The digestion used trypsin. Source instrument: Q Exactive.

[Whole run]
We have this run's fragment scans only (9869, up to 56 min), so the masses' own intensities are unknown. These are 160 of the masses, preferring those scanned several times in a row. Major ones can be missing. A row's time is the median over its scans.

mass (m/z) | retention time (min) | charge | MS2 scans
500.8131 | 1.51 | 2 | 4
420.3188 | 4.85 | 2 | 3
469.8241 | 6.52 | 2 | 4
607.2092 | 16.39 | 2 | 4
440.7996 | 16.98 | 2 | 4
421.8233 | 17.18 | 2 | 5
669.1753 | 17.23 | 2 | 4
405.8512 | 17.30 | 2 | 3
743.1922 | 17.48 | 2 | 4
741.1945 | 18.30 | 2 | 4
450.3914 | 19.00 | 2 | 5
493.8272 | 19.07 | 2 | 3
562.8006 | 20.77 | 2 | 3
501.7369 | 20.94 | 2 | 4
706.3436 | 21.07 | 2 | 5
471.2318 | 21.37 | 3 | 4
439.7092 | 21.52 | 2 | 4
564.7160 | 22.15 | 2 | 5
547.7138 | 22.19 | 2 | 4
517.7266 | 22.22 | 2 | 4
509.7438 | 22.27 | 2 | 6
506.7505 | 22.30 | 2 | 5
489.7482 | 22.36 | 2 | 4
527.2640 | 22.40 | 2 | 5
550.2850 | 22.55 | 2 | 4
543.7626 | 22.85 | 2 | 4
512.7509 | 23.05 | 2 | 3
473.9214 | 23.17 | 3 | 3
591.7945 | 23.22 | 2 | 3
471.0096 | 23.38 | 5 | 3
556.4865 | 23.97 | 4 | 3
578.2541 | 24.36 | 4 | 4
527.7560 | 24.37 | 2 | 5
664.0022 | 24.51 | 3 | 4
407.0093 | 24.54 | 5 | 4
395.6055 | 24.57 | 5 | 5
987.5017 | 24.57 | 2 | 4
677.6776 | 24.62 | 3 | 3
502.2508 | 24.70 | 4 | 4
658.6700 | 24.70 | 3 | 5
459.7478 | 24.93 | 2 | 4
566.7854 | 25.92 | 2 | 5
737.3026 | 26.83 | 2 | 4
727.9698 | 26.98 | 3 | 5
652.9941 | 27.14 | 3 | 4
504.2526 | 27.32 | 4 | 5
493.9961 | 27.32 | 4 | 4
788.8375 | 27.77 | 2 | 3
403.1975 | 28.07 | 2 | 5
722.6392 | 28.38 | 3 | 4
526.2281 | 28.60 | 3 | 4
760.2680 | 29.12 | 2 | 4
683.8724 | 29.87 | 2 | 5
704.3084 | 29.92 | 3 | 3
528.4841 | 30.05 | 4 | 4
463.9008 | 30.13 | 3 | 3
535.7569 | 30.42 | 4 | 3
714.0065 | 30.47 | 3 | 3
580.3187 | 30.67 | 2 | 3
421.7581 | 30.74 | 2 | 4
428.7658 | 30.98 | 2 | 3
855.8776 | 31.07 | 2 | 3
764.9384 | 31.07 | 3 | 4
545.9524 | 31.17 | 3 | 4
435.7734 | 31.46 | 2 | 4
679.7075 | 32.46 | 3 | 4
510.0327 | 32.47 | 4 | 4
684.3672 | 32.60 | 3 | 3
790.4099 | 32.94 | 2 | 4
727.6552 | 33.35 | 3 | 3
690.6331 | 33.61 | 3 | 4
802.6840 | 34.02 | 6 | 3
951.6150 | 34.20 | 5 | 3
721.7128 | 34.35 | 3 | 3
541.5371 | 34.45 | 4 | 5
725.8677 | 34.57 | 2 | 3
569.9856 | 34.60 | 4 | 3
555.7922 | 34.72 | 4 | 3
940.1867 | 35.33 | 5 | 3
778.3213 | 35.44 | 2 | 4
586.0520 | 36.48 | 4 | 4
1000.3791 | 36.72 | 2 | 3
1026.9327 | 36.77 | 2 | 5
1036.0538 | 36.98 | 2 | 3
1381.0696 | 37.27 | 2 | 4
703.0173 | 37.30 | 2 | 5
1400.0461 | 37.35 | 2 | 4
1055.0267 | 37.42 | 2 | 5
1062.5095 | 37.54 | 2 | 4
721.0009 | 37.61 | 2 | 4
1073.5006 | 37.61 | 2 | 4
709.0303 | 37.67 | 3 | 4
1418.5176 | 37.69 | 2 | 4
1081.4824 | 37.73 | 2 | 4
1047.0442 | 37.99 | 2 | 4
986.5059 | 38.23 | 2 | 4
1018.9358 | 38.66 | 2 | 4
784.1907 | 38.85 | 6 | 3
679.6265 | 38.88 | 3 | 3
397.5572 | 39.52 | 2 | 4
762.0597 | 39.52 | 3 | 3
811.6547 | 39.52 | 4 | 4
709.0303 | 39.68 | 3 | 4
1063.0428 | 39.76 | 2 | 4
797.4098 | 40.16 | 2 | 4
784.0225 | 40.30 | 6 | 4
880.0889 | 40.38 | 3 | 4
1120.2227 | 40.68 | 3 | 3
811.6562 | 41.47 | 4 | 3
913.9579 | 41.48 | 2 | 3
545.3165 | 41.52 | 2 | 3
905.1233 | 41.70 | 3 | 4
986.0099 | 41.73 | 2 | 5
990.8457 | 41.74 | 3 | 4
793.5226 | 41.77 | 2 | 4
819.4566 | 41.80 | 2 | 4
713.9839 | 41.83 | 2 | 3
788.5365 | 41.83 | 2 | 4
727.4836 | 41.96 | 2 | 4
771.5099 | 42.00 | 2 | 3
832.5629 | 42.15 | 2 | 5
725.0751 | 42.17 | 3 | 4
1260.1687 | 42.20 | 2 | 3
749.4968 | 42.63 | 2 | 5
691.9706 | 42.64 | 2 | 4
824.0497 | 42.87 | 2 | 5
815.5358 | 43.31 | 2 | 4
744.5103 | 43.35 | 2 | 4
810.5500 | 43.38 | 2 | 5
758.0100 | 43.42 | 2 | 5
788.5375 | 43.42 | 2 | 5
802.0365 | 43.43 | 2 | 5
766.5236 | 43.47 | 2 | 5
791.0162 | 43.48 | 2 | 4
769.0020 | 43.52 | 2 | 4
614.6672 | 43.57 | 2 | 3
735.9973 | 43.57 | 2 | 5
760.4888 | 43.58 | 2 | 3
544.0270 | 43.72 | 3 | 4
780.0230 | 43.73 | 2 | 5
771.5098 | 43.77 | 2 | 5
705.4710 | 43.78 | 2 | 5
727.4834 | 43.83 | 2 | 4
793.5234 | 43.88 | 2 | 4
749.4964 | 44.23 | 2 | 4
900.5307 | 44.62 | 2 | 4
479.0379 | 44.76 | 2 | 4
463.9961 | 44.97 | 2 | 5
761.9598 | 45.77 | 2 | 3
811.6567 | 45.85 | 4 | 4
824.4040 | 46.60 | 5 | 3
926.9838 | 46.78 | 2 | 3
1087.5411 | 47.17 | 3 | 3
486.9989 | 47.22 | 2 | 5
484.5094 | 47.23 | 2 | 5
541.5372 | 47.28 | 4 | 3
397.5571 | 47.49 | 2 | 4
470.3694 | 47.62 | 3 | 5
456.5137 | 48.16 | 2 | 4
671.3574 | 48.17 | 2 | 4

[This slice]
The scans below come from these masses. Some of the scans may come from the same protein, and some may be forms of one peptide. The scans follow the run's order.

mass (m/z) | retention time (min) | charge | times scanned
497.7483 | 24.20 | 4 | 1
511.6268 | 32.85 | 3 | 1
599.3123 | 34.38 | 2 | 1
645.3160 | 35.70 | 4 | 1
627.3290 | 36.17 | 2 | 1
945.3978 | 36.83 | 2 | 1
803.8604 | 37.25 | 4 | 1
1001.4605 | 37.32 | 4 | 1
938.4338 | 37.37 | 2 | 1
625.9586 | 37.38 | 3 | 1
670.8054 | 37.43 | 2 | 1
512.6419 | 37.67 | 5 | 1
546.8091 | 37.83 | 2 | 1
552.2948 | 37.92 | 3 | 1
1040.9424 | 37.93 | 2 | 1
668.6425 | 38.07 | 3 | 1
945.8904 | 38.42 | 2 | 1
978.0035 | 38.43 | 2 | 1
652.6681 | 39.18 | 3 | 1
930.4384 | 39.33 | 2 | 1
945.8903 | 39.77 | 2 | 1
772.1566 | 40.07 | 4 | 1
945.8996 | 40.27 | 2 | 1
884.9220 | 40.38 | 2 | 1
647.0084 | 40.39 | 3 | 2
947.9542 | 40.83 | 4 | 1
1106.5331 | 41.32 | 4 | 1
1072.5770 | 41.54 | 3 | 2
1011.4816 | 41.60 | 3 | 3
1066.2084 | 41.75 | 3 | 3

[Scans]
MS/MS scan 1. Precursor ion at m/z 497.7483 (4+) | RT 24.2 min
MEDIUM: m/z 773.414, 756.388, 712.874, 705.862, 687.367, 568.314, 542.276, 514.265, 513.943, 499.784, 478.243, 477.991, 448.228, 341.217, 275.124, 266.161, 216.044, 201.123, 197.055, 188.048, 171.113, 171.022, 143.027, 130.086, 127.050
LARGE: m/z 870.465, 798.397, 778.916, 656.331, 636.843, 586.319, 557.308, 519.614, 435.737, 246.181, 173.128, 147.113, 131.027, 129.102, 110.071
Assigned peaks:
m/z 147.113: y1 +K
m/z 246.181: y2 +V
m/z 656.331: b7
m/z 129.102: y1-H2O
m/z 130.086: y1-NH3
m/z 705.862: y14-H2O²⁺
m/z 127.050: b2-H2O
Ranking:
* GSVLSDPVSVEM(ox)PPGGESVK at M+1, 30%
* GSTMERWGQKYM(ox)TAVVK, 20%
* GSVLSDPVSVEMPP(ox)GGESVK at M+1, 15%

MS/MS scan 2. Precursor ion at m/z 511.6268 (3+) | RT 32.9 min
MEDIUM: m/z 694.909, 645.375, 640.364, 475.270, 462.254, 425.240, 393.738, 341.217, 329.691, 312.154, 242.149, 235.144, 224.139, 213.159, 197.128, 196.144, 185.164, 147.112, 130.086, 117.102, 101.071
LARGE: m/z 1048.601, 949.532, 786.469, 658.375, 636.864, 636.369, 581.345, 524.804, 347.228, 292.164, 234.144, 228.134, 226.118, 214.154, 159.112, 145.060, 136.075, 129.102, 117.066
Assigned peaks:
m/z 147.112: y1 +K
m/z 234.144: y2 +S
m/z 347.228: y3 +L
m/z 462.254: y4 +D
m/z 658.375: y6 +PV
m/z 329.691: y6²⁺
m/z 786.469: y7 +K
m/z 393.738: y7²⁺
m/z 949.532: y8 +Y
m/z 475.270: y8²⁺
m/z 1048.601: y9 +V
m/z 524.804: y9²⁺
m/z 581.345: y10²⁺ +I
m/z 645.375: y11²⁺ +Q
m/z 694.909: y12²⁺ +V
m/z 145.060: b2 +GS
m/z 129.102: y1-H2O
m/z 130.086: y1-NH3
m/z 640.364: y6-H2O
m/z 636.369: y11-H2O²⁺
m/z 636.864: y11-NH3²⁺
m/z 226.118: b3-H2O
m/z 117.066: a2
m/z 185.164: internal IV-CO
m/z 197.128: internal PV
m/z 213.159: internal IV
m/z 214.154: internal QI-CO
m/z 228.134: internal VQ
m/z 242.149: internal QI
m/z 292.164: internal YK
m/z 312.154: internal PVD
m/z 341.217: internal VQI
m/z 425.240: internal PVDL
m/z 101.071: immonium Q
m/z 136.075: immonium Y
Ranking:
* GSVQIVYKPVDLSK, 99%
From: Microtubule-associated protein tau (MAPT, P10636)

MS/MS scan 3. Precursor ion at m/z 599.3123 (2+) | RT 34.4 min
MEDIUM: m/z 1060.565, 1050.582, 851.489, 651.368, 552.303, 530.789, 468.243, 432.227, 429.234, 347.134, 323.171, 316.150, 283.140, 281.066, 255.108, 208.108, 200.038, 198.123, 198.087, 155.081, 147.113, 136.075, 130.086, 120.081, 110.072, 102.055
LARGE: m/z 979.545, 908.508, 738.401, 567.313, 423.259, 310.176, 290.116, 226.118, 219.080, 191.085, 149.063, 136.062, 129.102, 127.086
Assigned peaks:
m/z 147.113: y1 +K
m/z 310.176: y2 +Y
m/z 423.259: y3 +L
m/z 552.303: y4 +E
m/z 651.368: y5 +V
m/z 738.401: y6 +S
m/z 851.489: y7 +I
m/z 908.508: y8 +G
m/z 979.545: y9 +A
m/z 1050.582: y10 +A
m/z 219.080: b2 +M(ox)A
m/z 290.116: b3 +A
m/z 347.134: b4 +G
m/z 129.102: y1-H2O
m/z 130.086: y1-NH3
m/z 155.081: b2-CH4SO
m/z 226.118: b3-CH4SO
m/z 283.140: b4-CH4SO
m/z 191.085: a2
m/z 567.313: precursor-CH4SO²⁺
m/z 316.150: internal SVE
m/z 429.234: internal ISVE
m/z 102.055: immonium E
m/z 136.075: immonium Y
Ranking:
* M(ox)AAGISVELYK, 99%

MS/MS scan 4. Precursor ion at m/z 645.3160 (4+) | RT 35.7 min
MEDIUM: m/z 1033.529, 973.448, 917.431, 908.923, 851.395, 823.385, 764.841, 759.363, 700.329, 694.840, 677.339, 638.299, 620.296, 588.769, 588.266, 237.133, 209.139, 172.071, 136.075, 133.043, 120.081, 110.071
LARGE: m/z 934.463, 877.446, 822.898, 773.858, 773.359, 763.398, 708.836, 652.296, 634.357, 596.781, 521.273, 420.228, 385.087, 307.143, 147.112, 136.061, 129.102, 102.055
Assigned peaks:
m/z 147.112: y1 +K
m/z 307.143: y2 +C(cam)
m/z 420.228: y3 +L
m/z 521.273: y4 +T
m/z 634.357: y5 +L
m/z 763.398: y6 +E
m/z 877.446: y7 +N
m/z 934.463: y8 +G
m/z 1033.529: y9 +V
m/z 677.339: b5
m/z 588.266: b9²⁺
m/z 652.296: b10²⁺ +Q
m/z 708.836: b11²⁺ +L
m/z 773.359: b12²⁺ +E
m/z 822.898: b13²⁺ +V
m/z 851.395: b14²⁺ +G
m/z 129.102: y1-H2O
m/z 917.431: y8-NH3
m/z 700.329: b11-NH3²⁺
m/z 764.841: b12-NH3²⁺
m/z 172.071: internal GN
m/z 209.139: internal VH-CO
m/z 237.133: internal VH
m/z 102.055: immonium E
m/z 110.071: immonium H
m/z 133.043: immonium C(cam)
m/z 136.075: immonium Y
m/z 588.769: b9²⁺ 13C
m/z 773.858: b12²⁺ 13C
Ranking:
* KAYWQVHM(ox)DQLEVGNELTLC(cam)K, 98%

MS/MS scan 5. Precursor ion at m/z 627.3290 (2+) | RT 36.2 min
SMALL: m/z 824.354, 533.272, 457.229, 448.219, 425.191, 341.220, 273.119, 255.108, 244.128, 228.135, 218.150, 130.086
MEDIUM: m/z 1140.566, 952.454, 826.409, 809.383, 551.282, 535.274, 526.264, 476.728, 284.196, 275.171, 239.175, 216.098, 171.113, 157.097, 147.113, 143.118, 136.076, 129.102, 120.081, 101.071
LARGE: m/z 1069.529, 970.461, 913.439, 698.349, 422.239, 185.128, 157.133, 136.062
Assigned peaks:
m/z 147.113: y1 +K
m/z 218.150: y2 +A
m/z 275.171: y3 +G
m/z 422.239: y4 +F
m/z 551.282: y5 +E
m/z 698.349: y6 +F
m/z 826.409: y7 +Q
m/z 913.439: y8 +S
m/z 970.461: y9 +G
m/z 1069.529: y10 +V
m/z 535.274: y10²⁺
m/z 1140.566: y11 +A
m/z 185.128: b2 +LA
m/z 284.196: b3 +V
m/z 341.220: b4 +G
m/z 129.102: y1-H2O
m/z 130.086: y1-NH3
m/z 533.272: y5-H2O
m/z 809.383: y7-NH3
m/z 448.219: y8-H2O²⁺
m/z 952.454: y9-H2O
m/z 476.728: y9-H2O²⁺
m/z 526.264: y10-H2O²⁺
m/z 157.133: a2
m/z 143.118: internal AV-CO
m/z 157.097: internal VG
m/z 171.113: internal AV
m/z 216.098: internal SQ
m/z 228.135: internal AVG
m/z 244.128: internal VGS
m/z 255.108: internal GSQ-H2O
m/z 273.119: internal GSQ
m/z 101.071: immonium Q
m/z 120.081: immonium F
Ranking:
* LAVGSQFEFGAK, 99%

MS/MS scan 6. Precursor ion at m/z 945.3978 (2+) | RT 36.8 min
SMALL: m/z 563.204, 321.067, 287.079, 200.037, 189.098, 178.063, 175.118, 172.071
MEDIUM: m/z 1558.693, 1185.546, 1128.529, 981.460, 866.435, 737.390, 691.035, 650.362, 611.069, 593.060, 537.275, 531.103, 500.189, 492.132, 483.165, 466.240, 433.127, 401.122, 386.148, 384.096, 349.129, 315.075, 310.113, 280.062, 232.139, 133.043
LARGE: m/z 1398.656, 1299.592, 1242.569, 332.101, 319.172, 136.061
Assigned peaks:
m/z 175.118: y1 +R
m/z 232.139: y2 +G
m/z 319.172: y3 +S
m/z 466.240: y4 +F
m/z 537.275: y5 +A
m/z 650.362: y6 +L
m/z 737.390: y7 +S
m/z 866.435: y8 +E
m/z 981.460: y9 +D
m/z 1128.529: y10 +F
m/z 1185.546: y11 +G
m/z 1242.569: y12 +G
m/z 1299.592: y13 +G
m/z 1398.656: y14 +V
m/z 1558.693: y15 +C(cam)
m/z 172.071: b2 +NG
m/z 332.101: b3 +C(cam)
m/z 492.132: b4 +C(cam)
m/z 315.075: b3-NH3
m/z 321.067: internal C(cam)C(cam)
m/z 133.043: immonium C(cam)
Ranking:
* NGC(cam)C(cam)VGGGFDESLAFSGR, 99%

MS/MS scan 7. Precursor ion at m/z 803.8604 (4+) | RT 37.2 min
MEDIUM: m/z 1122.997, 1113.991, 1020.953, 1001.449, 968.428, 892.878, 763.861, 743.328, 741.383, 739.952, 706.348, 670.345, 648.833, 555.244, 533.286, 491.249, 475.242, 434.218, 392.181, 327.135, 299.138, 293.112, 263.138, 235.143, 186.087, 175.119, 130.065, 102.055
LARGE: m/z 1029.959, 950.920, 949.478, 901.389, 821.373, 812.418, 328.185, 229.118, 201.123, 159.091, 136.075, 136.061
Assigned peaks:
m/z 175.119: y1 +R
m/z 434.218: y3 +VC(cam)
m/z 533.286: y4 +V
m/z 670.345: y5 +H
m/z 741.383: y6 +A
m/z 812.418: y7 +A
m/z 949.478: y8 +H
m/z 475.242: y8²⁺
m/z 648.833: y11²⁺ +FSI
m/z 706.348: y12²⁺ +D
m/z 763.861: y13²⁺ +D
m/z 821.373: y14²⁺ +D
m/z 901.389: y15²⁺ +C(cam)
m/z 950.920: y16²⁺ +V
m/z 1001.449: y17²⁺ +T
m/z 1029.959: y18²⁺ +G
m/z 1122.997: y19²⁺ +W
m/z 229.118: b2 +VE
m/z 328.185: b3 +V
m/z 491.249: b4 +Y
m/z 968.428: b8
m/z 892.878: y15-NH3²⁺
m/z 1020.953: y18-H2O²⁺
m/z 1113.991: y19-H2O²⁺
m/z 201.123: a2
m/z 186.087: internal GQ
m/z 235.143: internal VY-CO
m/z 263.138: internal VY
m/z 293.112: internal YE
m/z 299.138: internal YY-CO
m/z 327.135: internal YY
m/z 392.181: internal EVY
m/z 555.244: internal EVYY
m/z 102.055: immonium E
m/z 136.075: immonium Y
m/z 159.091: immonium W
Ranking:
* VEVYYEGQWGTVC(cam)DDDFSIHAAHVVC(cam)R, 99%

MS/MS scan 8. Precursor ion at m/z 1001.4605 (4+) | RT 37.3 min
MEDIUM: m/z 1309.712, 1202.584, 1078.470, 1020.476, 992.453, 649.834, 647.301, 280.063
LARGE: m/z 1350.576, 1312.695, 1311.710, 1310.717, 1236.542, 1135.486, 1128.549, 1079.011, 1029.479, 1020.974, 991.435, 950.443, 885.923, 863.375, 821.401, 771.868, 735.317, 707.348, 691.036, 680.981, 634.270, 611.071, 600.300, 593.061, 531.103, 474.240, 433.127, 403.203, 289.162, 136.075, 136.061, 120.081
Assigned peaks:
m/z 289.162: y2 +NR
m/z 403.203: y3 +N
m/z 474.240: y4 +A
m/z 634.270: y5 +C(cam)
m/z 735.317: y6 +T
m/z 863.375: y7 +Q
m/z 991.435: y8 +Q
m/z 1078.470: y9 +S
m/z 1135.486: y10 +G
m/z 1236.542: y11 +T
m/z 1350.576: y12 +N
m/z 647.301: b5
m/z 600.300: b10²⁺
m/z 649.834: b11²⁺ +V
m/z 707.348: b12²⁺ +D
m/z 771.868: b13²⁺ +E
m/z 821.401: b14²⁺ +V
m/z 885.923: b15²⁺ +E
m/z 950.443: b16²⁺ +E
m/z 1029.479: b18²⁺ +TG
m/z 1079.011: b19²⁺ +V
m/z 1128.549: b20²⁺ +V
m/z 992.453: b17-NH3²⁺
m/z 1020.476: b18-H2O²⁺
m/z 1020.974: b18-NH3²⁺
m/z 120.081: immonium F
m/z 136.075: immonium Y
Ranking:
* FPQHHPQVIDVDEVEETGVVFSYNTGSQQTC(cam)ANNR, 99%

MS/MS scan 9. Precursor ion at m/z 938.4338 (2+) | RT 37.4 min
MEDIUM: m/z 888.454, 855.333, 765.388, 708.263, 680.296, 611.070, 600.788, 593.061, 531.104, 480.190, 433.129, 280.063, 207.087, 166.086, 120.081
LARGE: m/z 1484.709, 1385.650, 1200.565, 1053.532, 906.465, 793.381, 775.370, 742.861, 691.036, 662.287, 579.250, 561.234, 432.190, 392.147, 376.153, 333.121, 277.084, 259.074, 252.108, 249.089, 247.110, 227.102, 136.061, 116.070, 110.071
Assigned peaks:
m/z 116.070: y1 +P
m/z 392.147: y3 +M(ox)E
m/z 252.108: b2 +HN
m/z 579.250: b5 +PTE
m/z 680.296: b6 +T
m/z 793.381: b7 +I
m/z 906.465: b8 +L
m/z 1053.532: b9 +F
m/z 1200.565: b10 +M(ox)
m/z 600.788: b10²⁺
m/z 1385.650: b12 +GQ
m/z 1484.709: b13 +V
m/z 742.861: b13²⁺
m/z 227.102: y2-H2O
m/z 561.234: b5-H2O
m/z 662.287: b6-H2O
m/z 775.370: b7-H2O
m/z 888.454: b8-H2O
m/z 765.388: a7
m/z 247.110: internal VM(ox)
m/z 249.089: internal M(ox)E-CO
m/z 259.074: internal M(ox)E-H2O
m/z 277.084: internal M(ox)E
m/z 333.121: internal M(ox)GQ
m/z 376.153: internal VM(ox)E
m/z 432.190: internal M(ox)GQV
m/z 480.190: internal FM(ox)GQ
m/z 110.071: immonium H
m/z 120.081: immonium F
Ranking:
* HNPTETILFM(ox)GQVM(ox)EP, 99%

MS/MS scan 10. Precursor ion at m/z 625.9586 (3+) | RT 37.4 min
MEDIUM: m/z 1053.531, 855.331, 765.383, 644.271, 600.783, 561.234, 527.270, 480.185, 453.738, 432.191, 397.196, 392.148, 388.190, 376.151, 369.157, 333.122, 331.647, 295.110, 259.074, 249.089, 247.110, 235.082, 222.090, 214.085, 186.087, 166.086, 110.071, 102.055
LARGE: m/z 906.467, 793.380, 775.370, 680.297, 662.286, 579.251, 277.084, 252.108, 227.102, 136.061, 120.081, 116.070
Same neutral mass as scan 9, at another charge and at about the same time. Recurring here: scan 9's b5, b6, b7, b8, b9, b10²⁺, y1 and y3.
Assigned peaks:
m/z 116.070: y1 +P
m/z 392.148: y3 +M(ox)E
m/z 252.108: b2 +HN
m/z 579.251: b5 +PTE
m/z 680.297: b6 +T
m/z 793.380: b7 +I
m/z 397.196: b7²⁺
m/z 906.467: b8 +L
m/z 453.738: b8²⁺
m/z 1053.531: b9 +F
m/z 527.270: b9²⁺
m/z 600.783: b10²⁺ +M(ox)
m/z 227.102: y2-H2O
m/z 235.082: b2-NH3
m/z 561.234: b5-H2O
m/z 662.286: b6-H2O
m/z 331.647: b6-H2O²⁺
m/z 775.370: b7-H2O
m/z 388.190: b7-H2O²⁺
m/z 765.383: a7
m/z 186.087: internal GQ
m/z 247.110: internal VM(ox)
m/z 249.089: internal M(ox)E-CO
m/z 259.074: internal M(ox)E-H2O
m/z 277.084: internal M(ox)E
m/z 295.110: internal FM(ox)
m/z 333.122: internal M(ox)GQ
m/z 376.151: internal VM(ox)E
m/z 432.191: internal M(ox)GQV
m/z 102.055: immonium E
m/z 110.071: immonium H
m/z 120.081: immonium F
Ranking:
* HNPTETILFM(ox)GQVM(ox)EP, 99%

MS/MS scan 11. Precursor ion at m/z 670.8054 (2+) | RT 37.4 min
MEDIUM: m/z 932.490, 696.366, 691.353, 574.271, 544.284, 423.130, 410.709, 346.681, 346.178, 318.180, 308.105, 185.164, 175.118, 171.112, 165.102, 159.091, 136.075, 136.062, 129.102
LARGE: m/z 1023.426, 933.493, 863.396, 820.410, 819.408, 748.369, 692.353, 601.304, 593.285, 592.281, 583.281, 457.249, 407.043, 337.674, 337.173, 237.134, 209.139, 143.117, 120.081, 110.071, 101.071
Assigned peaks:
m/z 175.118: y1 +R
m/z 457.249: y4 +PAN
m/z 544.284: y5 +S
m/z 601.304: y6 +G
m/z 748.369: y7 +F
m/z 863.396: y8 +D
m/z 1023.426: y9 +C(cam)
m/z 171.112: b2 +GL
m/z 318.180: b3 +F
m/z 143.117: a2
m/z 423.130: internal FC(cam)D
m/z 120.081: immonium F
Ranking:
* GLFC(cam)DFGSPANR, 99%

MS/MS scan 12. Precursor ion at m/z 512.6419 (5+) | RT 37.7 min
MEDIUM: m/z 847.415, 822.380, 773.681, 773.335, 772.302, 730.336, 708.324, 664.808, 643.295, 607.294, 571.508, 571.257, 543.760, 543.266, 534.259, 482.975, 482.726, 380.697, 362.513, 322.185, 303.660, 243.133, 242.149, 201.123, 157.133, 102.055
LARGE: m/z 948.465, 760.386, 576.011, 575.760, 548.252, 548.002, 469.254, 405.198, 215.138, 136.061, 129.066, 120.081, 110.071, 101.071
Assigned peaks:
m/z 322.185: y2 +FR
m/z 469.254: y3 +F
m/z 303.660: y4²⁺ +H
m/z 760.386: y6 +PG
m/z 380.697: y6²⁺
m/z 847.415: y7 +S
m/z 948.465: y8 +T
m/z 543.266: y9²⁺ +H
m/z 362.513: y9³⁺
m/z 607.294: y11²⁺ +GA
m/z 405.198: y11³⁺
m/z 664.808: y12²⁺ +D
m/z 708.324: y13²⁺ +S
m/z 822.380: y15²⁺ +DL
m/z 643.295: y17³⁺ +HF
m/z 730.336: y20³⁺ +GGF
m/z 129.066: b2 +GA
m/z 242.149: b3 +L
m/z 534.259: y9-H2O²⁺
m/z 101.071: a2
m/z 201.123: internal LS
m/z 215.138: internal LE-CO
m/z 243.133: internal LE
m/z 102.055: immonium E
m/z 110.071: immonium H
m/z 120.081: immonium F
Ranking:
* GALEGGFHFDLSDGAHTSPGHFFR, 99%

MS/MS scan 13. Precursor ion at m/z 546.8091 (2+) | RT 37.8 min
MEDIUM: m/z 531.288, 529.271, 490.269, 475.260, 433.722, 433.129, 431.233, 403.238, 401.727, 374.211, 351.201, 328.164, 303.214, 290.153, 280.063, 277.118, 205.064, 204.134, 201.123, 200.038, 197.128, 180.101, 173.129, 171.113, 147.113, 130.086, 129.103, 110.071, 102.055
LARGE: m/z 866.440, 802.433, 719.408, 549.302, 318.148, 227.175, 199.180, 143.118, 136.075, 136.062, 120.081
Assigned peaks:
m/z 147.113: y1 +K
m/z 204.134: y2 +G
m/z 351.201: y3 +F
m/z 549.302: y5 +PT
m/z 719.408: y7 +GI
m/z 866.440: y8 +M(ox)
m/z 433.722: y8²⁺
m/z 490.269: y9²⁺ +L
m/z 227.175: b2 +LL
m/z 374.211: b3 +M(ox)
m/z 431.233: b4 +G
m/z 129.103: y1-H2O
m/z 130.086: y1-NH3
m/z 531.288: y5-H2O
m/z 401.727: y8-CH4SO²⁺
m/z 199.180: a2
m/z 403.238: a4
m/z 143.118: internal GI-CO
m/z 171.113: internal GI
m/z 205.064: internal M(ox)G
m/z 318.148: internal LM(ox)G
m/z 120.081: immonium F
Ranking:
* LLM(ox)GIPTFGK, 99%

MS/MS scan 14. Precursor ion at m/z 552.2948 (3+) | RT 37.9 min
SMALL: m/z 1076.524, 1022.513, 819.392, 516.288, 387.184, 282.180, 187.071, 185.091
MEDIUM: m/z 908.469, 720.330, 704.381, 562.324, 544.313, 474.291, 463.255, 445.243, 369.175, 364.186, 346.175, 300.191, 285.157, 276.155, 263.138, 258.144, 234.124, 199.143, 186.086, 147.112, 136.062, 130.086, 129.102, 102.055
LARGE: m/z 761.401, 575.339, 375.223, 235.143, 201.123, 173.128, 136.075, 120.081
Assigned peaks:
m/z 147.112: y1 +K
m/z 276.155: y2 +E
m/z 375.223: y3 +V
m/z 474.291: y4 +V
m/z 575.339: y5 +T
m/z 704.381: y6 +E
m/z 761.401: y7 +G
m/z 908.469: y8 +F
m/z 1022.513: y9 +N
m/z 263.138: b2 +YV
m/z 364.186: b3 +T
m/z 463.255: b4 +V
m/z 562.324: b5 +V
m/z 129.102: y1-H2O
m/z 130.086: y1-NH3
m/z 258.144: y2-H2O
m/z 1076.524: y10-NH3
m/z 346.175: b3-H2O
m/z 445.243: b4-H2O
m/z 544.313: b5-H2O
m/z 235.143: a2
m/z 173.128: internal VT-CO
m/z 186.086: internal AN
m/z 187.071: internal GE
m/z 199.143: internal VV
m/z 201.123: internal VT
m/z 282.180: internal VTV-H2O
m/z 285.157: internal VAN
m/z 300.191: internal VTV
m/z 387.184: internal GETV
m/z 102.055: immonium E
m/z 120.081: immonium F
m/z 136.075: immonium Y
Ranking:
* YVTVVANFGETVVEK, 99%

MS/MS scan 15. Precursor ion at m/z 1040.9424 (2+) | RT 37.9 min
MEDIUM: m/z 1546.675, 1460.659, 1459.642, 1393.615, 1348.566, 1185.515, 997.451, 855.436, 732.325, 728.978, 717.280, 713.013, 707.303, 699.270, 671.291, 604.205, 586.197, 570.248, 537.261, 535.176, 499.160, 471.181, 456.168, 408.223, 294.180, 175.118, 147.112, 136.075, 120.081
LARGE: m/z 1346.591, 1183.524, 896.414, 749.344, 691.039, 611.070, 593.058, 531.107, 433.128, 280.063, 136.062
Assigned peaks:
m/z 147.112: y1 +K
m/z 294.180: y2 +F
m/z 408.223: y3 +N
m/z 537.261: y4 +E
m/z 749.344: y6 +PD
m/z 896.414: y7 +F
m/z 997.451: y8 +T
m/z 1183.524: y10 +GE
m/z 1346.591: y11 +Y
m/z 535.176: b6
m/z 471.181: b6-CH4SO
m/z 604.205: b7-H2O
m/z 717.280: b8-H2O
m/z 456.168: internal PDEN
m/z 120.081: immonium F
m/z 136.075: immonium Y
Ranking:
* DGTGGM(ox)SIYGETFPDENFK, 99%

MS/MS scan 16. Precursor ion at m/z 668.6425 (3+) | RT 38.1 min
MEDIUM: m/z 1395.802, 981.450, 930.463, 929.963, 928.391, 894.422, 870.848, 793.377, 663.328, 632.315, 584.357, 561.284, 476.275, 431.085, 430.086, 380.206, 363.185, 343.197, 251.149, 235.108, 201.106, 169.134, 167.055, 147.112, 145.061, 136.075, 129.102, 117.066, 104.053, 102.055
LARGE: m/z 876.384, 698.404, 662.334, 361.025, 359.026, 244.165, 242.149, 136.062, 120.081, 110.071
Assigned peaks:
m/z 147.112: y1 +K
m/z 363.185: y3 +SE
m/z 476.275: y4 +I
m/z 662.334: y6 +GE
m/z 793.377: y7 +M
m/z 894.422: y8 +T
m/z 981.450: y9 +S
m/z 251.149: b2 +HL
m/z 561.284: b4 +FY
m/z 632.315: b5 +A
m/z 876.384: b7 +ED
m/z 129.102: y1-H2O
m/z 380.206: b3-H2O
m/z 235.108: internal YA
m/z 102.055: immonium E
m/z 104.053: immonium M
m/z 110.071: immonium H
m/z 120.081: immonium F
m/z 136.075: immonium Y
Ranking:
* HLFYAEDFSTMGEISEK, 99%

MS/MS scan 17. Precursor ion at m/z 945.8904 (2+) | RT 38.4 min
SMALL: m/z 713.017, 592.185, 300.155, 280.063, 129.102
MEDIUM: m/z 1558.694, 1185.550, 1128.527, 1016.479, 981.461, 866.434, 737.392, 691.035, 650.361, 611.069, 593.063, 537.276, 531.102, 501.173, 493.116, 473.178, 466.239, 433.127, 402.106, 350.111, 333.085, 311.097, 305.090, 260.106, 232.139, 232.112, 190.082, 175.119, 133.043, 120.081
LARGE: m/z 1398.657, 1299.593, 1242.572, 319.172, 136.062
Compared with scan 6, the neutral mass is about 0.99 Da heavier. Recurring here: that scan's y8, y9, y10, y11, y12, y13, y14 and y15. Moved by the same mass: that scan's b3 to 333.085, b4 to 493.116.
Assigned peaks:
m/z 175.119: y1 +R
m/z 232.139: y2 +G
m/z 319.172: y3 +S
m/z 466.239: y4 +F
m/z 537.276: y5 +A
m/z 650.361: y6 +L
m/z 737.392: y7 +S
m/z 866.434: y8 +E
m/z 981.461: y9 +D
m/z 1128.527: y10 +F
m/z 1185.550: y11 +G
m/z 1242.572: y12 +G
m/z 1299.593: y13 +G
m/z 1398.657: y14 +V
m/z 1558.694: y15 +C(cam)
m/z 333.085: b3 +N(deam)GC(cam)
m/z 493.116: b4 +C(cam)
m/z 592.185: b5 +V
m/z 305.090: a3
m/z 232.112: internal C(cam)V-CO
m/z 260.106: internal C(cam)V
m/z 120.081: immonium F
m/z 133.043: immonium C(cam)
Ranking:
* N(deam)GC(cam)C(cam)VGGGFDESLAFSGR, 98%

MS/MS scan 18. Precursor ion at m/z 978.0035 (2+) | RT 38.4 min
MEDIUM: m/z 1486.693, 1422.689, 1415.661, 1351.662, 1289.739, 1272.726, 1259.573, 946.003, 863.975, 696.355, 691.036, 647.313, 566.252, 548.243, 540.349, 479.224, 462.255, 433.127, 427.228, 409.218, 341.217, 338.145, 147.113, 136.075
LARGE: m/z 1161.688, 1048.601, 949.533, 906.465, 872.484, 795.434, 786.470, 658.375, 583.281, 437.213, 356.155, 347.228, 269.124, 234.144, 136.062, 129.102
Assigned peaks:
m/z 1259.573: y10
m/z 1415.661: y12 +GV
m/z 1486.693: y13 +A
m/z 540.349: b5
m/z 1351.662: y12-CH4SO
m/z 946.003: precursor-CH4SO²⁺
m/z 136.075: immonium Y
Ranking:
* KQLVAGVNYFLDVEM(ox)GR, 60%

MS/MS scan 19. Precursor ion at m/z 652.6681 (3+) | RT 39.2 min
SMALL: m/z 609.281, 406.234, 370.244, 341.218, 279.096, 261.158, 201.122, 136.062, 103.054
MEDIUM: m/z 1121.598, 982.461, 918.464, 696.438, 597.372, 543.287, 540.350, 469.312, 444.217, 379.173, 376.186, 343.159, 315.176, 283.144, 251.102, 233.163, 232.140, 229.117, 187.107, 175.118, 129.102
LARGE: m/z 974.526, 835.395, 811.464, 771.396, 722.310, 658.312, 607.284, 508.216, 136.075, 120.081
Assigned peaks:
m/z 175.118: y1 +R
m/z 232.140: y2 +G
m/z 379.173: y3 +M(ox)
m/z 508.216: y4 +E
m/z 607.284: y5 +V
m/z 722.310: y6 +D
m/z 835.395: y7 +L
m/z 982.461: y8 +F
m/z 370.244: b3 +KQL
m/z 469.312: b4 +V
m/z 540.350: b5 +A
m/z 597.372: b6 +G
m/z 696.438: b7 +V
m/z 811.464: b8 +N(deam)
m/z 406.234: b8²⁺
m/z 974.526: b9 +Y
m/z 1121.598: b10 +F
m/z 315.176: y3-CH4SO
m/z 444.217: y4-CH4SO
m/z 543.287: y5-CH4SO
m/z 658.312: y6-CH4SO
m/z 771.396: y7-CH4SO
m/z 918.464: y8-CH4SO
m/z 120.081: b2-H2O²⁺
m/z 201.122: internal LD-CO
m/z 229.117: internal LD
m/z 233.163: internal FL-CO
m/z 251.102: internal N(deam)Y-CO
m/z 261.158: internal FL
m/z 279.096: internal N(deam)Y
m/z 341.218: internal QLV
m/z 343.159: internal AGVN(deam)
m/z 376.186: internal FLD
m/z 136.075: immonium Y
Ranking:
* KQLVAGVN(deam)YFLDVEM(ox)GR, 99%

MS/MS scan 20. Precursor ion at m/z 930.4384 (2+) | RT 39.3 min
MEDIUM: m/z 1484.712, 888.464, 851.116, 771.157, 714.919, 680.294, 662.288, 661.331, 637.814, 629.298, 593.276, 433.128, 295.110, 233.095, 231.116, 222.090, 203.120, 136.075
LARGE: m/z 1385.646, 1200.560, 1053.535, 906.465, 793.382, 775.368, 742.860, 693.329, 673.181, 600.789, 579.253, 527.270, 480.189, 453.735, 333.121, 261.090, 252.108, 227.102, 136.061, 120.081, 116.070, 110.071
Against scan 9, the neutral mass is about 15.99 Da lighter. Shared peaks include that scan's b8, b9, b10, b10²⁺, b12, b13, b13²⁺ and y1.
Assigned peaks:
m/z 116.070: y1 +P
m/z 252.108: b2 +HN
m/z 579.253: b5 +PTE
m/z 680.294: b6 +T
m/z 793.382: b7 +I
m/z 906.465: b8 +L
m/z 453.735: b8²⁺
m/z 1053.535: b9 +F
m/z 527.270: b9²⁺
m/z 1200.560: b10 +M(ox)
m/z 600.789: b10²⁺
m/z 629.298: b11²⁺ +G
m/z 1385.646: b12 +Q
m/z 693.329: b12²⁺
m/z 1484.712: b13 +V
m/z 742.860: b13²⁺
m/z 227.102: y2-H2O
m/z 662.288: b6-H2O
m/z 775.368: b7-H2O
m/z 888.464: b8-H2O
m/z 203.120: internal VM-CO
m/z 231.116: internal VM
m/z 233.095: internal ME-CO
m/z 261.090: internal ME
m/z 295.110: internal FM(ox)
m/z 333.121: internal M(ox)GQ
m/z 480.189: internal FM(ox)GQ
m/z 110.071: immonium H
m/z 120.081: immonium F
Ranking:
* HNPTETILFM(ox)GQVMEP, 99%

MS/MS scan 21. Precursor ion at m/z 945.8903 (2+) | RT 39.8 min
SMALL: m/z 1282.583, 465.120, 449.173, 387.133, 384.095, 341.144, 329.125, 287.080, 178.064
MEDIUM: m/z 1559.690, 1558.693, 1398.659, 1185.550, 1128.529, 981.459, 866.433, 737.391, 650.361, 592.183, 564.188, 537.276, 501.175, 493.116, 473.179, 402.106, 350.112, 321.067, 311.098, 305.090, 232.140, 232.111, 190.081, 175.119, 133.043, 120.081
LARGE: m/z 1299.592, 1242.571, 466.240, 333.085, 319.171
Same precursor as scan 17. Recurring here: scan 17's y8, y9, y10, y11, y12, y13, y14 and y15.
Assigned peaks:
m/z 175.119: y1 +R
m/z 232.140: y2 +G
m/z 319.171: y3 +S
m/z 466.240: y4 +F
m/z 537.276: y5 +A
m/z 650.361: y6 +L
m/z 737.391: y7 +S
m/z 866.433: y8 +E
m/z 981.459: y9 +D
m/z 1128.529: y10 +F
m/z 1185.550: y11 +G
m/z 1242.571: y12 +G
m/z 1299.592: y13 +G
m/z 1398.659: y14 +V
m/z 1558.693: y15 +C(cam)
m/z 333.085: b3 +N(deam)GC(cam)
m/z 493.116: b4 +C(cam)
m/z 592.183: b5 +V
m/z 305.090: a3
m/z 465.120: a4
m/z 564.188: a5
m/z 321.067: internal C(cam)C(cam)
m/z 120.081: immonium F
m/z 133.043: immonium C(cam)
m/z 1559.690: y15 13C
Ranking:
* N(deam)GC(cam)C(cam)VGGGFDESLAFSGR, 98%

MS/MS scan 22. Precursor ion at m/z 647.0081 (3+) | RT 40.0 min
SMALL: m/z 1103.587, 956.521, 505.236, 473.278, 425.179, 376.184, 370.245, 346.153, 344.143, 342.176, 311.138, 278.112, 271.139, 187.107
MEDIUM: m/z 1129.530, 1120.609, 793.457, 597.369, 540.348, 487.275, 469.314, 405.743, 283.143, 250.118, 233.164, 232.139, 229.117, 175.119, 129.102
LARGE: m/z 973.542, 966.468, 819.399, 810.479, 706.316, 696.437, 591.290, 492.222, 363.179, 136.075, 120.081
Relative to scan 19, the neutral mass is about 16.98 Da lighter. Recurring here: that scan's b3, b4, b5, b6, b7, y1 and y2.
Assigned peaks:
m/z 175.119: y1 +R
m/z 232.139: y2 +G
m/z 363.179: y3 +M
m/z 492.222: y4 +E
m/z 591.290: y5 +V
m/z 706.316: y6 +D
m/z 819.399: y7 +L
m/z 966.468: y8 +F
m/z 1129.530: y9 +Y
m/z 370.245: b3 +KQL
m/z 469.314: b4 +V
m/z 540.348: b5 +A
m/z 597.369: b6 +G
m/z 696.437: b7 +V
m/z 810.479: b8 +N
m/z 405.743: b8²⁺
m/z 973.542: b9 +Y
m/z 487.275: b9²⁺
m/z 1120.609: b10 +F
m/z 346.153: y3-NH3
m/z 120.081: b2-H2O²⁺
m/z 793.457: b8-NH3
m/z 956.521: b9-NH3
m/z 1103.587: b10-NH3
m/z 229.117: internal LD
m/z 250.118: internal NY-CO
m/z 271.139: internal GVN
m/z 278.112: internal NY
m/z 283.143: internal YF-CO
m/z 311.138: internal YF
m/z 342.176: internal AGVN
m/z 344.143: internal DVE
m/z 376.184: internal FLD
m/z 425.179: internal NYF
m/z 136.075: immonium Y
Ranking:
* KQLVAGVNYFLDVEMGR, 99%

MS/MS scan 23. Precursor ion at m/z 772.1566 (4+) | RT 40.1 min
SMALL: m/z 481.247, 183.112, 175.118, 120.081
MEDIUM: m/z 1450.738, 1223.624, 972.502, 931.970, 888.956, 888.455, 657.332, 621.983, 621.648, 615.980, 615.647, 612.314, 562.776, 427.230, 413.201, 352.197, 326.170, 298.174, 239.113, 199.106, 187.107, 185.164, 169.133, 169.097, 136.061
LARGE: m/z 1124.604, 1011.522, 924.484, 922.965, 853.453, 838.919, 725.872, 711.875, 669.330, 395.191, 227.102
Assigned peaks:
m/z 175.118: y1 +R
m/z 657.332: y5
m/z 853.453: y7 +PV
m/z 427.230: y7²⁺
m/z 924.484: y8 +A
m/z 1011.522: y9 +S
m/z 1124.604: y10 +I
m/z 239.113: b2 +TH
m/z 352.197: b3 +L
m/z 481.247: b9²⁺
m/z 562.776: b10²⁺ +Y
m/z 612.314: b11²⁺ +V
m/z 669.330: b13²⁺ +GG
m/z 1450.738: b14 +L
m/z 725.872: b14²⁺
m/z 838.919: b16²⁺ +PE
m/z 888.455: b17²⁺ +V
m/z 931.970: b18²⁺ +S
m/z 621.648: b18³⁺
m/z 922.965: b18-H2O²⁺
m/z 972.502: b19-H2O²⁺
m/z 169.097: internal AP
m/z 187.107: internal SV
m/z 199.106: internal PE-CO
m/z 227.102: internal PE
m/z 298.174: internal PVT
m/z 326.170: internal PEV
m/z 413.201: internal PEVS
m/z 120.081: immonium F
m/z 621.983: b18³⁺ 13C
m/z 888.956: b17²⁺ 13C
Ranking:
* THLQGSVHTYVGGLPEVSVISAPVTAFYR, 99%

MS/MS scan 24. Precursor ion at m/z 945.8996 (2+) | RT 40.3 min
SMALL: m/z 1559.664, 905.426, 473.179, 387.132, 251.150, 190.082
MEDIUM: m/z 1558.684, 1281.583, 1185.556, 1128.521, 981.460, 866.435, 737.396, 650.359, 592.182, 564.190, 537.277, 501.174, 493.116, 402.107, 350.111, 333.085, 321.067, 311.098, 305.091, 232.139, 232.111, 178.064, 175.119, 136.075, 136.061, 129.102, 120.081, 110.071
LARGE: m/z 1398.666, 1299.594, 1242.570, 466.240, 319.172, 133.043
The same precursor as scan 17, but 2 min later. Recurring here: scan 17's y8, y9, y10, y11, y12, y13, y14 and y15.
Assigned peaks:
m/z 175.119: y1 +R
m/z 232.139: y2 +G
m/z 319.172: y3 +S
m/z 466.240: y4 +F
m/z 537.277: y5 +A
m/z 650.359: y6 +L
m/z 737.396: y7 +S
m/z 866.435: y8 +E
m/z 981.460: y9 +D
m/z 1128.521: y10 +F
m/z 1185.556: y11 +G
m/z 1242.570: y12 +G
m/z 1299.594: y13 +G
m/z 1398.666: y14 +V
m/z 1558.684: y15 +C(cam)
m/z 333.085: b3 +N(deam)GC(cam)
m/z 493.116: b4 +C(cam)
m/z 592.182: b5 +V
m/z 1281.583: y13-H2O
m/z 305.091: a3
m/z 564.190: a5
m/z 321.067: internal C(cam)C(cam)
m/z 120.081: immonium F
m/z 133.043: immonium C(cam)
Ranking:
* N(deam)GC(cam)C(cam)VGGGFDESLAFSGR, 90%

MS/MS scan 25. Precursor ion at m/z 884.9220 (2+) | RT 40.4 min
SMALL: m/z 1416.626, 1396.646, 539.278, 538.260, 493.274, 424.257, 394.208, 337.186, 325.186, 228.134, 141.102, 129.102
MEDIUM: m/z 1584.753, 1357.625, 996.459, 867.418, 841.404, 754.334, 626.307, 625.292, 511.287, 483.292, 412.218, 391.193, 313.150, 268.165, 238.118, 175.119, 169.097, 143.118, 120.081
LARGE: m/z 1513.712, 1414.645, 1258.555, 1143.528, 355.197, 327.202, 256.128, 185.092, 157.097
Assigned peaks:
m/z 175.119: y1 +R
m/z 391.193: y3 +SE
m/z 538.260: y4 +F
m/z 625.292: y5 +S
m/z 754.334: y6 +E
m/z 867.418: y7 +L
m/z 996.459: y8 +E
m/z 1143.528: y9 +F
m/z 1258.555: y10 +D
m/z 1357.625: y11 +V
m/z 1414.645: y12 +G
m/z 1513.712: y13 +V
m/z 1584.753: y14 +A
m/z 841.404: y15²⁺ +P
m/z 185.092: b2 +SP
m/z 256.128: b3 +A
m/z 355.197: b4 +V
m/z 412.218: b5 +G
m/z 511.287: b6 +V
m/z 626.307: b7 +D
m/z 1396.646: y12-H2O
m/z 238.118: b3-H2O
m/z 337.186: b4-H2O
m/z 394.208: b5-H2O
m/z 493.274: b6-H2O
m/z 157.097: a2
m/z 228.134: a3
m/z 327.202: a4
m/z 483.292: a6
m/z 141.102: internal PA-CO
m/z 169.097: internal PA
m/z 268.165: internal PAV
m/z 325.186: internal PAVG
m/z 424.257: internal PAVGV
m/z 539.278: internal PAVGVD
m/z 120.081: immonium F
Ranking:
* SPAVGVDFELESFSER, 99%

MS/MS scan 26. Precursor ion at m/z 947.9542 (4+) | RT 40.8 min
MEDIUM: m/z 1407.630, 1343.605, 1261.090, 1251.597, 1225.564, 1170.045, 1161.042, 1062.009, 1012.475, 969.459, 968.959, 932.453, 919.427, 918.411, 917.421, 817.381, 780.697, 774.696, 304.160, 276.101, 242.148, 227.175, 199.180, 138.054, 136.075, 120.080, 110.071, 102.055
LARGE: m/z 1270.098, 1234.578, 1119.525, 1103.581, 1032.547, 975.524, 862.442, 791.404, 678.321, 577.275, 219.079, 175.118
Assigned peaks:
m/z 175.118: y1 +R
m/z 304.160: y2 +E
m/z 577.275: y4 +C(cam)L
m/z 678.321: y5 +T
m/z 791.404: y6 +L
m/z 862.442: y7 +A
m/z 975.524: y8 +L
m/z 1032.547: y9 +G
m/z 1103.581: y10 +A
m/z 227.175: b2 +LL
m/z 1251.597: b10
m/z 919.427: b15²⁺
m/z 968.959: b16²⁺ +V
m/z 1012.475: b17²⁺ +S
m/z 1062.009: b18²⁺ +V
m/z 1119.525: b19²⁺ +D
m/z 1170.045: b20²⁺ +T
m/z 1234.578: b21²⁺ +E
m/z 1270.098: b22²⁺ +A
m/z 1343.605: b23²⁺ +M(ox)
m/z 1407.630: b25²⁺ +AG
m/z 1161.042: b20-H2O²⁺
m/z 1225.564: b21-H2O²⁺
m/z 1261.090: b22-H2O²⁺
m/z 199.180: a2
m/z 219.079: internal AM(ox)
m/z 242.148: internal AGL
m/z 276.101: internal M(ox)AG
m/z 102.055: immonium E
m/z 110.071: immonium H
m/z 120.080: immonium F
m/z 136.075: immonium Y
m/z 969.459: b16²⁺ 13C
Ranking:
* LLYAVEHDYFTYQGHVSVDTEAM(ox)AGLALTC(cam)LER, 99%

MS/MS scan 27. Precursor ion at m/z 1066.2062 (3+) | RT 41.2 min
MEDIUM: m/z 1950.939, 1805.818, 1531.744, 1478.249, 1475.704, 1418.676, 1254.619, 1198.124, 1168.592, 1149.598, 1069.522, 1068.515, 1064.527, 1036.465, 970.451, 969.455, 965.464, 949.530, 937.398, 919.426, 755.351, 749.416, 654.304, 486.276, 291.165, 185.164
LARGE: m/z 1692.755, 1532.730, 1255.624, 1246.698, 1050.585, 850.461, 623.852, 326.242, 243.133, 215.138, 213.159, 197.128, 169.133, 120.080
Assigned peaks:
m/z 749.416: y6
m/z 850.461: y7 +T
m/z 949.530: y8 +V
m/z 1050.585: y9 +T
m/z 1246.698: y11 +PV
m/z 623.852: y11²⁺
m/z 1198.124: y22²⁺
m/z 243.133: b2 +LE
m/z 919.426: b17²⁺
m/z 215.138: a2
m/z 326.242: internal IVL
m/z 120.080: immonium F
Ranking:
* LESEETIVLEAHDAQGDIPVTVTVQDFLK, 90%

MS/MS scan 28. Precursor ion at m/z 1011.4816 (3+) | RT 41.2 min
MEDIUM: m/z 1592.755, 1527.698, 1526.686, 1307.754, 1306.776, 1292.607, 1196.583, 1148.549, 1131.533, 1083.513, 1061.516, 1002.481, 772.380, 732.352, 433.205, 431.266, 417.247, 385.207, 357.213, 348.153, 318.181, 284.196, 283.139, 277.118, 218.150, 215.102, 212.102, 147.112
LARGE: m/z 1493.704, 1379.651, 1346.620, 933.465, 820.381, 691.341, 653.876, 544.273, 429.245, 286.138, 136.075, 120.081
Assigned peaks:
m/z 147.112: y1 +K
m/z 218.150: y2 +A
m/z 429.245: y4 +PN
m/z 544.273: y5 +D
m/z 691.341: y6 +F
m/z 820.381: y7 +E
m/z 933.465: y8 +L
m/z 1061.516: y9 +Q
m/z 1148.549: y10 +S
m/z 1292.607: y12 +GS
m/z 1379.651: y13 +S
m/z 215.102: b2 +VD
m/z 286.138: b3 +A
m/z 385.207: b4 +V
m/z 732.352: b7 +FEA
m/z 1083.513: b10 +FGF
m/z 1196.583: b11 +L
m/z 1131.533: y10-NH3
m/z 357.213: a4
m/z 212.102: internal PN
m/z 277.118: internal FE
m/z 283.139: internal PNA
m/z 318.181: internal AVF
m/z 348.153: internal FEA
m/z 433.205: internal DAVF
m/z 120.081: immonium F
m/z 136.075: immonium Y
Ranking:
* VDAVFEAFGFLYFFSGSSQLEFDPNAK, 99%

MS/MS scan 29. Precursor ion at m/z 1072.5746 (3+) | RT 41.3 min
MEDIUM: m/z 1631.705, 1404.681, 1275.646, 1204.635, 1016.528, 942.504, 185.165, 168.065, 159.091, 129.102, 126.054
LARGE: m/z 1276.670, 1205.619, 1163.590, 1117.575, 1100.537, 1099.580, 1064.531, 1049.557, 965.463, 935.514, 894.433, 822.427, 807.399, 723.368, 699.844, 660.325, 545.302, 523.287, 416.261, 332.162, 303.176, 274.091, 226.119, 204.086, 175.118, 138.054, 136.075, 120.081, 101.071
Assigned peaks:
m/z 175.118: y1 +R
m/z 303.176: y2 +Q
m/z 416.261: y3 +L
m/z 545.302: y4 +E
m/z 660.325: y5 +D
m/z 807.399: y6 +F
m/z 894.433: y7 +S
m/z 965.463: y8 +A
m/z 1064.531: y9 +V
m/z 1163.590: y10 +V
m/z 1276.670: y11 +L
m/z 1049.557: y20²⁺
m/z 332.162: b3 +M(ox)AI
m/z 1016.528: b11
m/z 1117.575: b12 +T
m/z 1099.580: b12-H2O
m/z 523.287: internal PPGGIT
m/z 101.071: immonium Q
m/z 120.081: immonium F
Ranking:
* M(ox)AILGLGSSIGTPPGGITAEVLVVASFDELQR at M+1, 90%

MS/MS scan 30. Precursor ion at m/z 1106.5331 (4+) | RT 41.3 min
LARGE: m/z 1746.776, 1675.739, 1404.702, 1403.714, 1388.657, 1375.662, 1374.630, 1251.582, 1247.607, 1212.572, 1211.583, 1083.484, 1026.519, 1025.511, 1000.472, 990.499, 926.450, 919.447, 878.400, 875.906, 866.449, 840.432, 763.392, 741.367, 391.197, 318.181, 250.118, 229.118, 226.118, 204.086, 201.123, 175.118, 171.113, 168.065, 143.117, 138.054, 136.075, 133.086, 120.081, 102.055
Assigned peaks:
m/z 741.367: y6
m/z 840.432: y7 +V
m/z 1026.519: y8 +W
m/z 1388.657: y24²⁺
m/z 391.197: b3 +NYL
m/z 250.118: a2
m/z 120.081: immonium F
m/z 136.075: immonium Y
Ranking:
* NYLDAQYYGDIGIGTPPQC(cam)FTVVFDTGSSNLWVPSIHC(cam)K at M+3, 55%

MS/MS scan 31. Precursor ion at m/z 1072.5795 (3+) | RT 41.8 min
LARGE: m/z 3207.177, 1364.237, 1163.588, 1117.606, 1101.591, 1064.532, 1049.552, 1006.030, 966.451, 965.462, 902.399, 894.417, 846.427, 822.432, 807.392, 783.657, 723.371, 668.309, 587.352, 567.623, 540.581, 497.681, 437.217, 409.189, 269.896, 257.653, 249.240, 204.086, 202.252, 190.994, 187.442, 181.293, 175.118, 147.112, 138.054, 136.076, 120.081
Assigned peaks:
m/z 175.118: y1 +R
m/z 807.392: y6
m/z 894.417: y7 +S
m/z 965.462: y8 +A
m/z 1064.532: y9 +V
m/z 1163.588: y10 +V
m/z 1049.552: y20²⁺
m/z 846.427: b9
m/z 1117.606: b12 +IGT
m/z 120.081: immonium F
Ranking:
* M(ox)AILGLGSSIGTPPGGITAEVLVVASFDELQR at M+1, 90%

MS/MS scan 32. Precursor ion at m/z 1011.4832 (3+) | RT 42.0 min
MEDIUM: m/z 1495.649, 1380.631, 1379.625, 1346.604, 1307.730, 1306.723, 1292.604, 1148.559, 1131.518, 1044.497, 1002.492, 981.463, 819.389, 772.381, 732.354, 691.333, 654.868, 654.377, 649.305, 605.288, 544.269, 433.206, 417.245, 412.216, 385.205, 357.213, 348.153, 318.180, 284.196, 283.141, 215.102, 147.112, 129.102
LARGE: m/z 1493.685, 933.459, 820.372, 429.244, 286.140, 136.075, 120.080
Same precursor as scan 28. Shared peaks include scan 28's y4, y5, y6, y7, y8, y10, y12 and y13.
Assigned peaks:
m/z 147.112: y1 +K
m/z 429.244: y4 +PNA
m/z 544.269: y5 +D
m/z 691.333: y6 +F
m/z 820.372: y7 +E
m/z 933.459: y8 +L
m/z 1148.559: y10 +SQ
m/z 1292.604: y12 +GS
m/z 1379.625: y13 +S
m/z 215.102: b2 +VD
m/z 286.140: b3 +A
m/z 385.205: b4 +V
m/z 732.354: b7 +FEA
m/z 129.102: y1-H2O
m/z 412.216: y4-NH3
m/z 1044.497: y9-NH3
m/z 1131.518: y10-NH3
m/z 357.213: a4
m/z 318.180: internal AVF
m/z 348.153: internal FEA
m/z 433.206: internal DAVF
m/z 120.080: immonium F
m/z 136.075: immonium Y
m/z 1380.631: y13 13C
Ranking:
* VDAVFEAFGFLYFFSGSSQLEFDPNAK, 99%

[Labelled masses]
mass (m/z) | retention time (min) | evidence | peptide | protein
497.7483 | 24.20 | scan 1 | GSVLSDPVSVEM(ox)PPGGESVK at M+1 (only a guess) | -
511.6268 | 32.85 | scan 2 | GSVQIVYKPVDLSK | MAPT
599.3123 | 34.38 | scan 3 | M(ox)AAGISVELYK | -
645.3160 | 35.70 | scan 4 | KAYWQVHM(ox)DQLEVGNELTLC(cam)K | -
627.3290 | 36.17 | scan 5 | LAVGSQFEFGAK | -
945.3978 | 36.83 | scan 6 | NGC(cam)C(cam)VGGGFDESLAFSGR | -
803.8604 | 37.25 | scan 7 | VEVYYEGQWGTVC(cam)DDDFSIHAAHVVC(cam)R | -
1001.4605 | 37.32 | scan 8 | FPQHHPQVIDVDEVEETGVVFSYNTGSQQTC(cam)ANNR | -
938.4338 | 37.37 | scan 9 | HNPTETILFM(ox)GQVM(ox)EP | -
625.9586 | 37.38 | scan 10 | HNPTETILFM(ox)GQVM(ox)EP | -
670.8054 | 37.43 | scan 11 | GLFC(cam)DFGSPANR | -
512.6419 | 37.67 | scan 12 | GALEGGFHFDLSDGAHTSPGHFFR | -
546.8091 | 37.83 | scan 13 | LLM(ox)GIPTFGK | -
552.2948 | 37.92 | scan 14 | YVTVVANFGETVVEK | -
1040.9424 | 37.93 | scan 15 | DGTGGM(ox)SIYGETFPDENFK | -
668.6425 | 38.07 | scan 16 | HLFYAEDFSTMGEISEK | -
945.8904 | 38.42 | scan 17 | N(deam)GC(cam)C(cam)VGGGFDESLAFSGR | -
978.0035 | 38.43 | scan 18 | KQLVAGVNYFLDVEM(ox)GR (uncertain) | -
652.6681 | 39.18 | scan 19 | KQLVAGVN(deam)YFLDVEM(ox)GR | -
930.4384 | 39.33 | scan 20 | HNPTETILFM(ox)GQVMEP | -
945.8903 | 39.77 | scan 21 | N(deam)GC(cam)C(cam)VGGGFDESLAFSGR | -
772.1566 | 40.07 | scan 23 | THLQGSVHTYVGGLPEVSVISAPVTAFYR | -
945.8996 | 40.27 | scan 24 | N(deam)GC(cam)C(cam)VGGGFDESLAFSGR | -
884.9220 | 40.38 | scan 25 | SPAVGVDFELESFSER | -
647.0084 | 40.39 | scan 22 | KQLVAGVNYFLDVEMGR | -
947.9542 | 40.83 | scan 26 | LLYAVEHDYFTYQGHVSVDTEAM(ox)AGLALTC(cam)LER | -
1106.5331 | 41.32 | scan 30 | NYLDAQYYGDIGIGTPPQC(cam)FTVVFDTGSSNLWVPSIHC(cam)K at M+3 (uncertain) | -
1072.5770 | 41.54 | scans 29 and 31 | M(ox)AILGLGSSIGTPPGGITAEVLVVASFDELQR at M+1 | -
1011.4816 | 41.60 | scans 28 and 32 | VDAVFEAFGFLYFFSGSSQLEFDPNAK | -
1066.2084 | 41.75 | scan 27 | LESEETIVLEAHDAQGDIPVTVTVQDFLK | -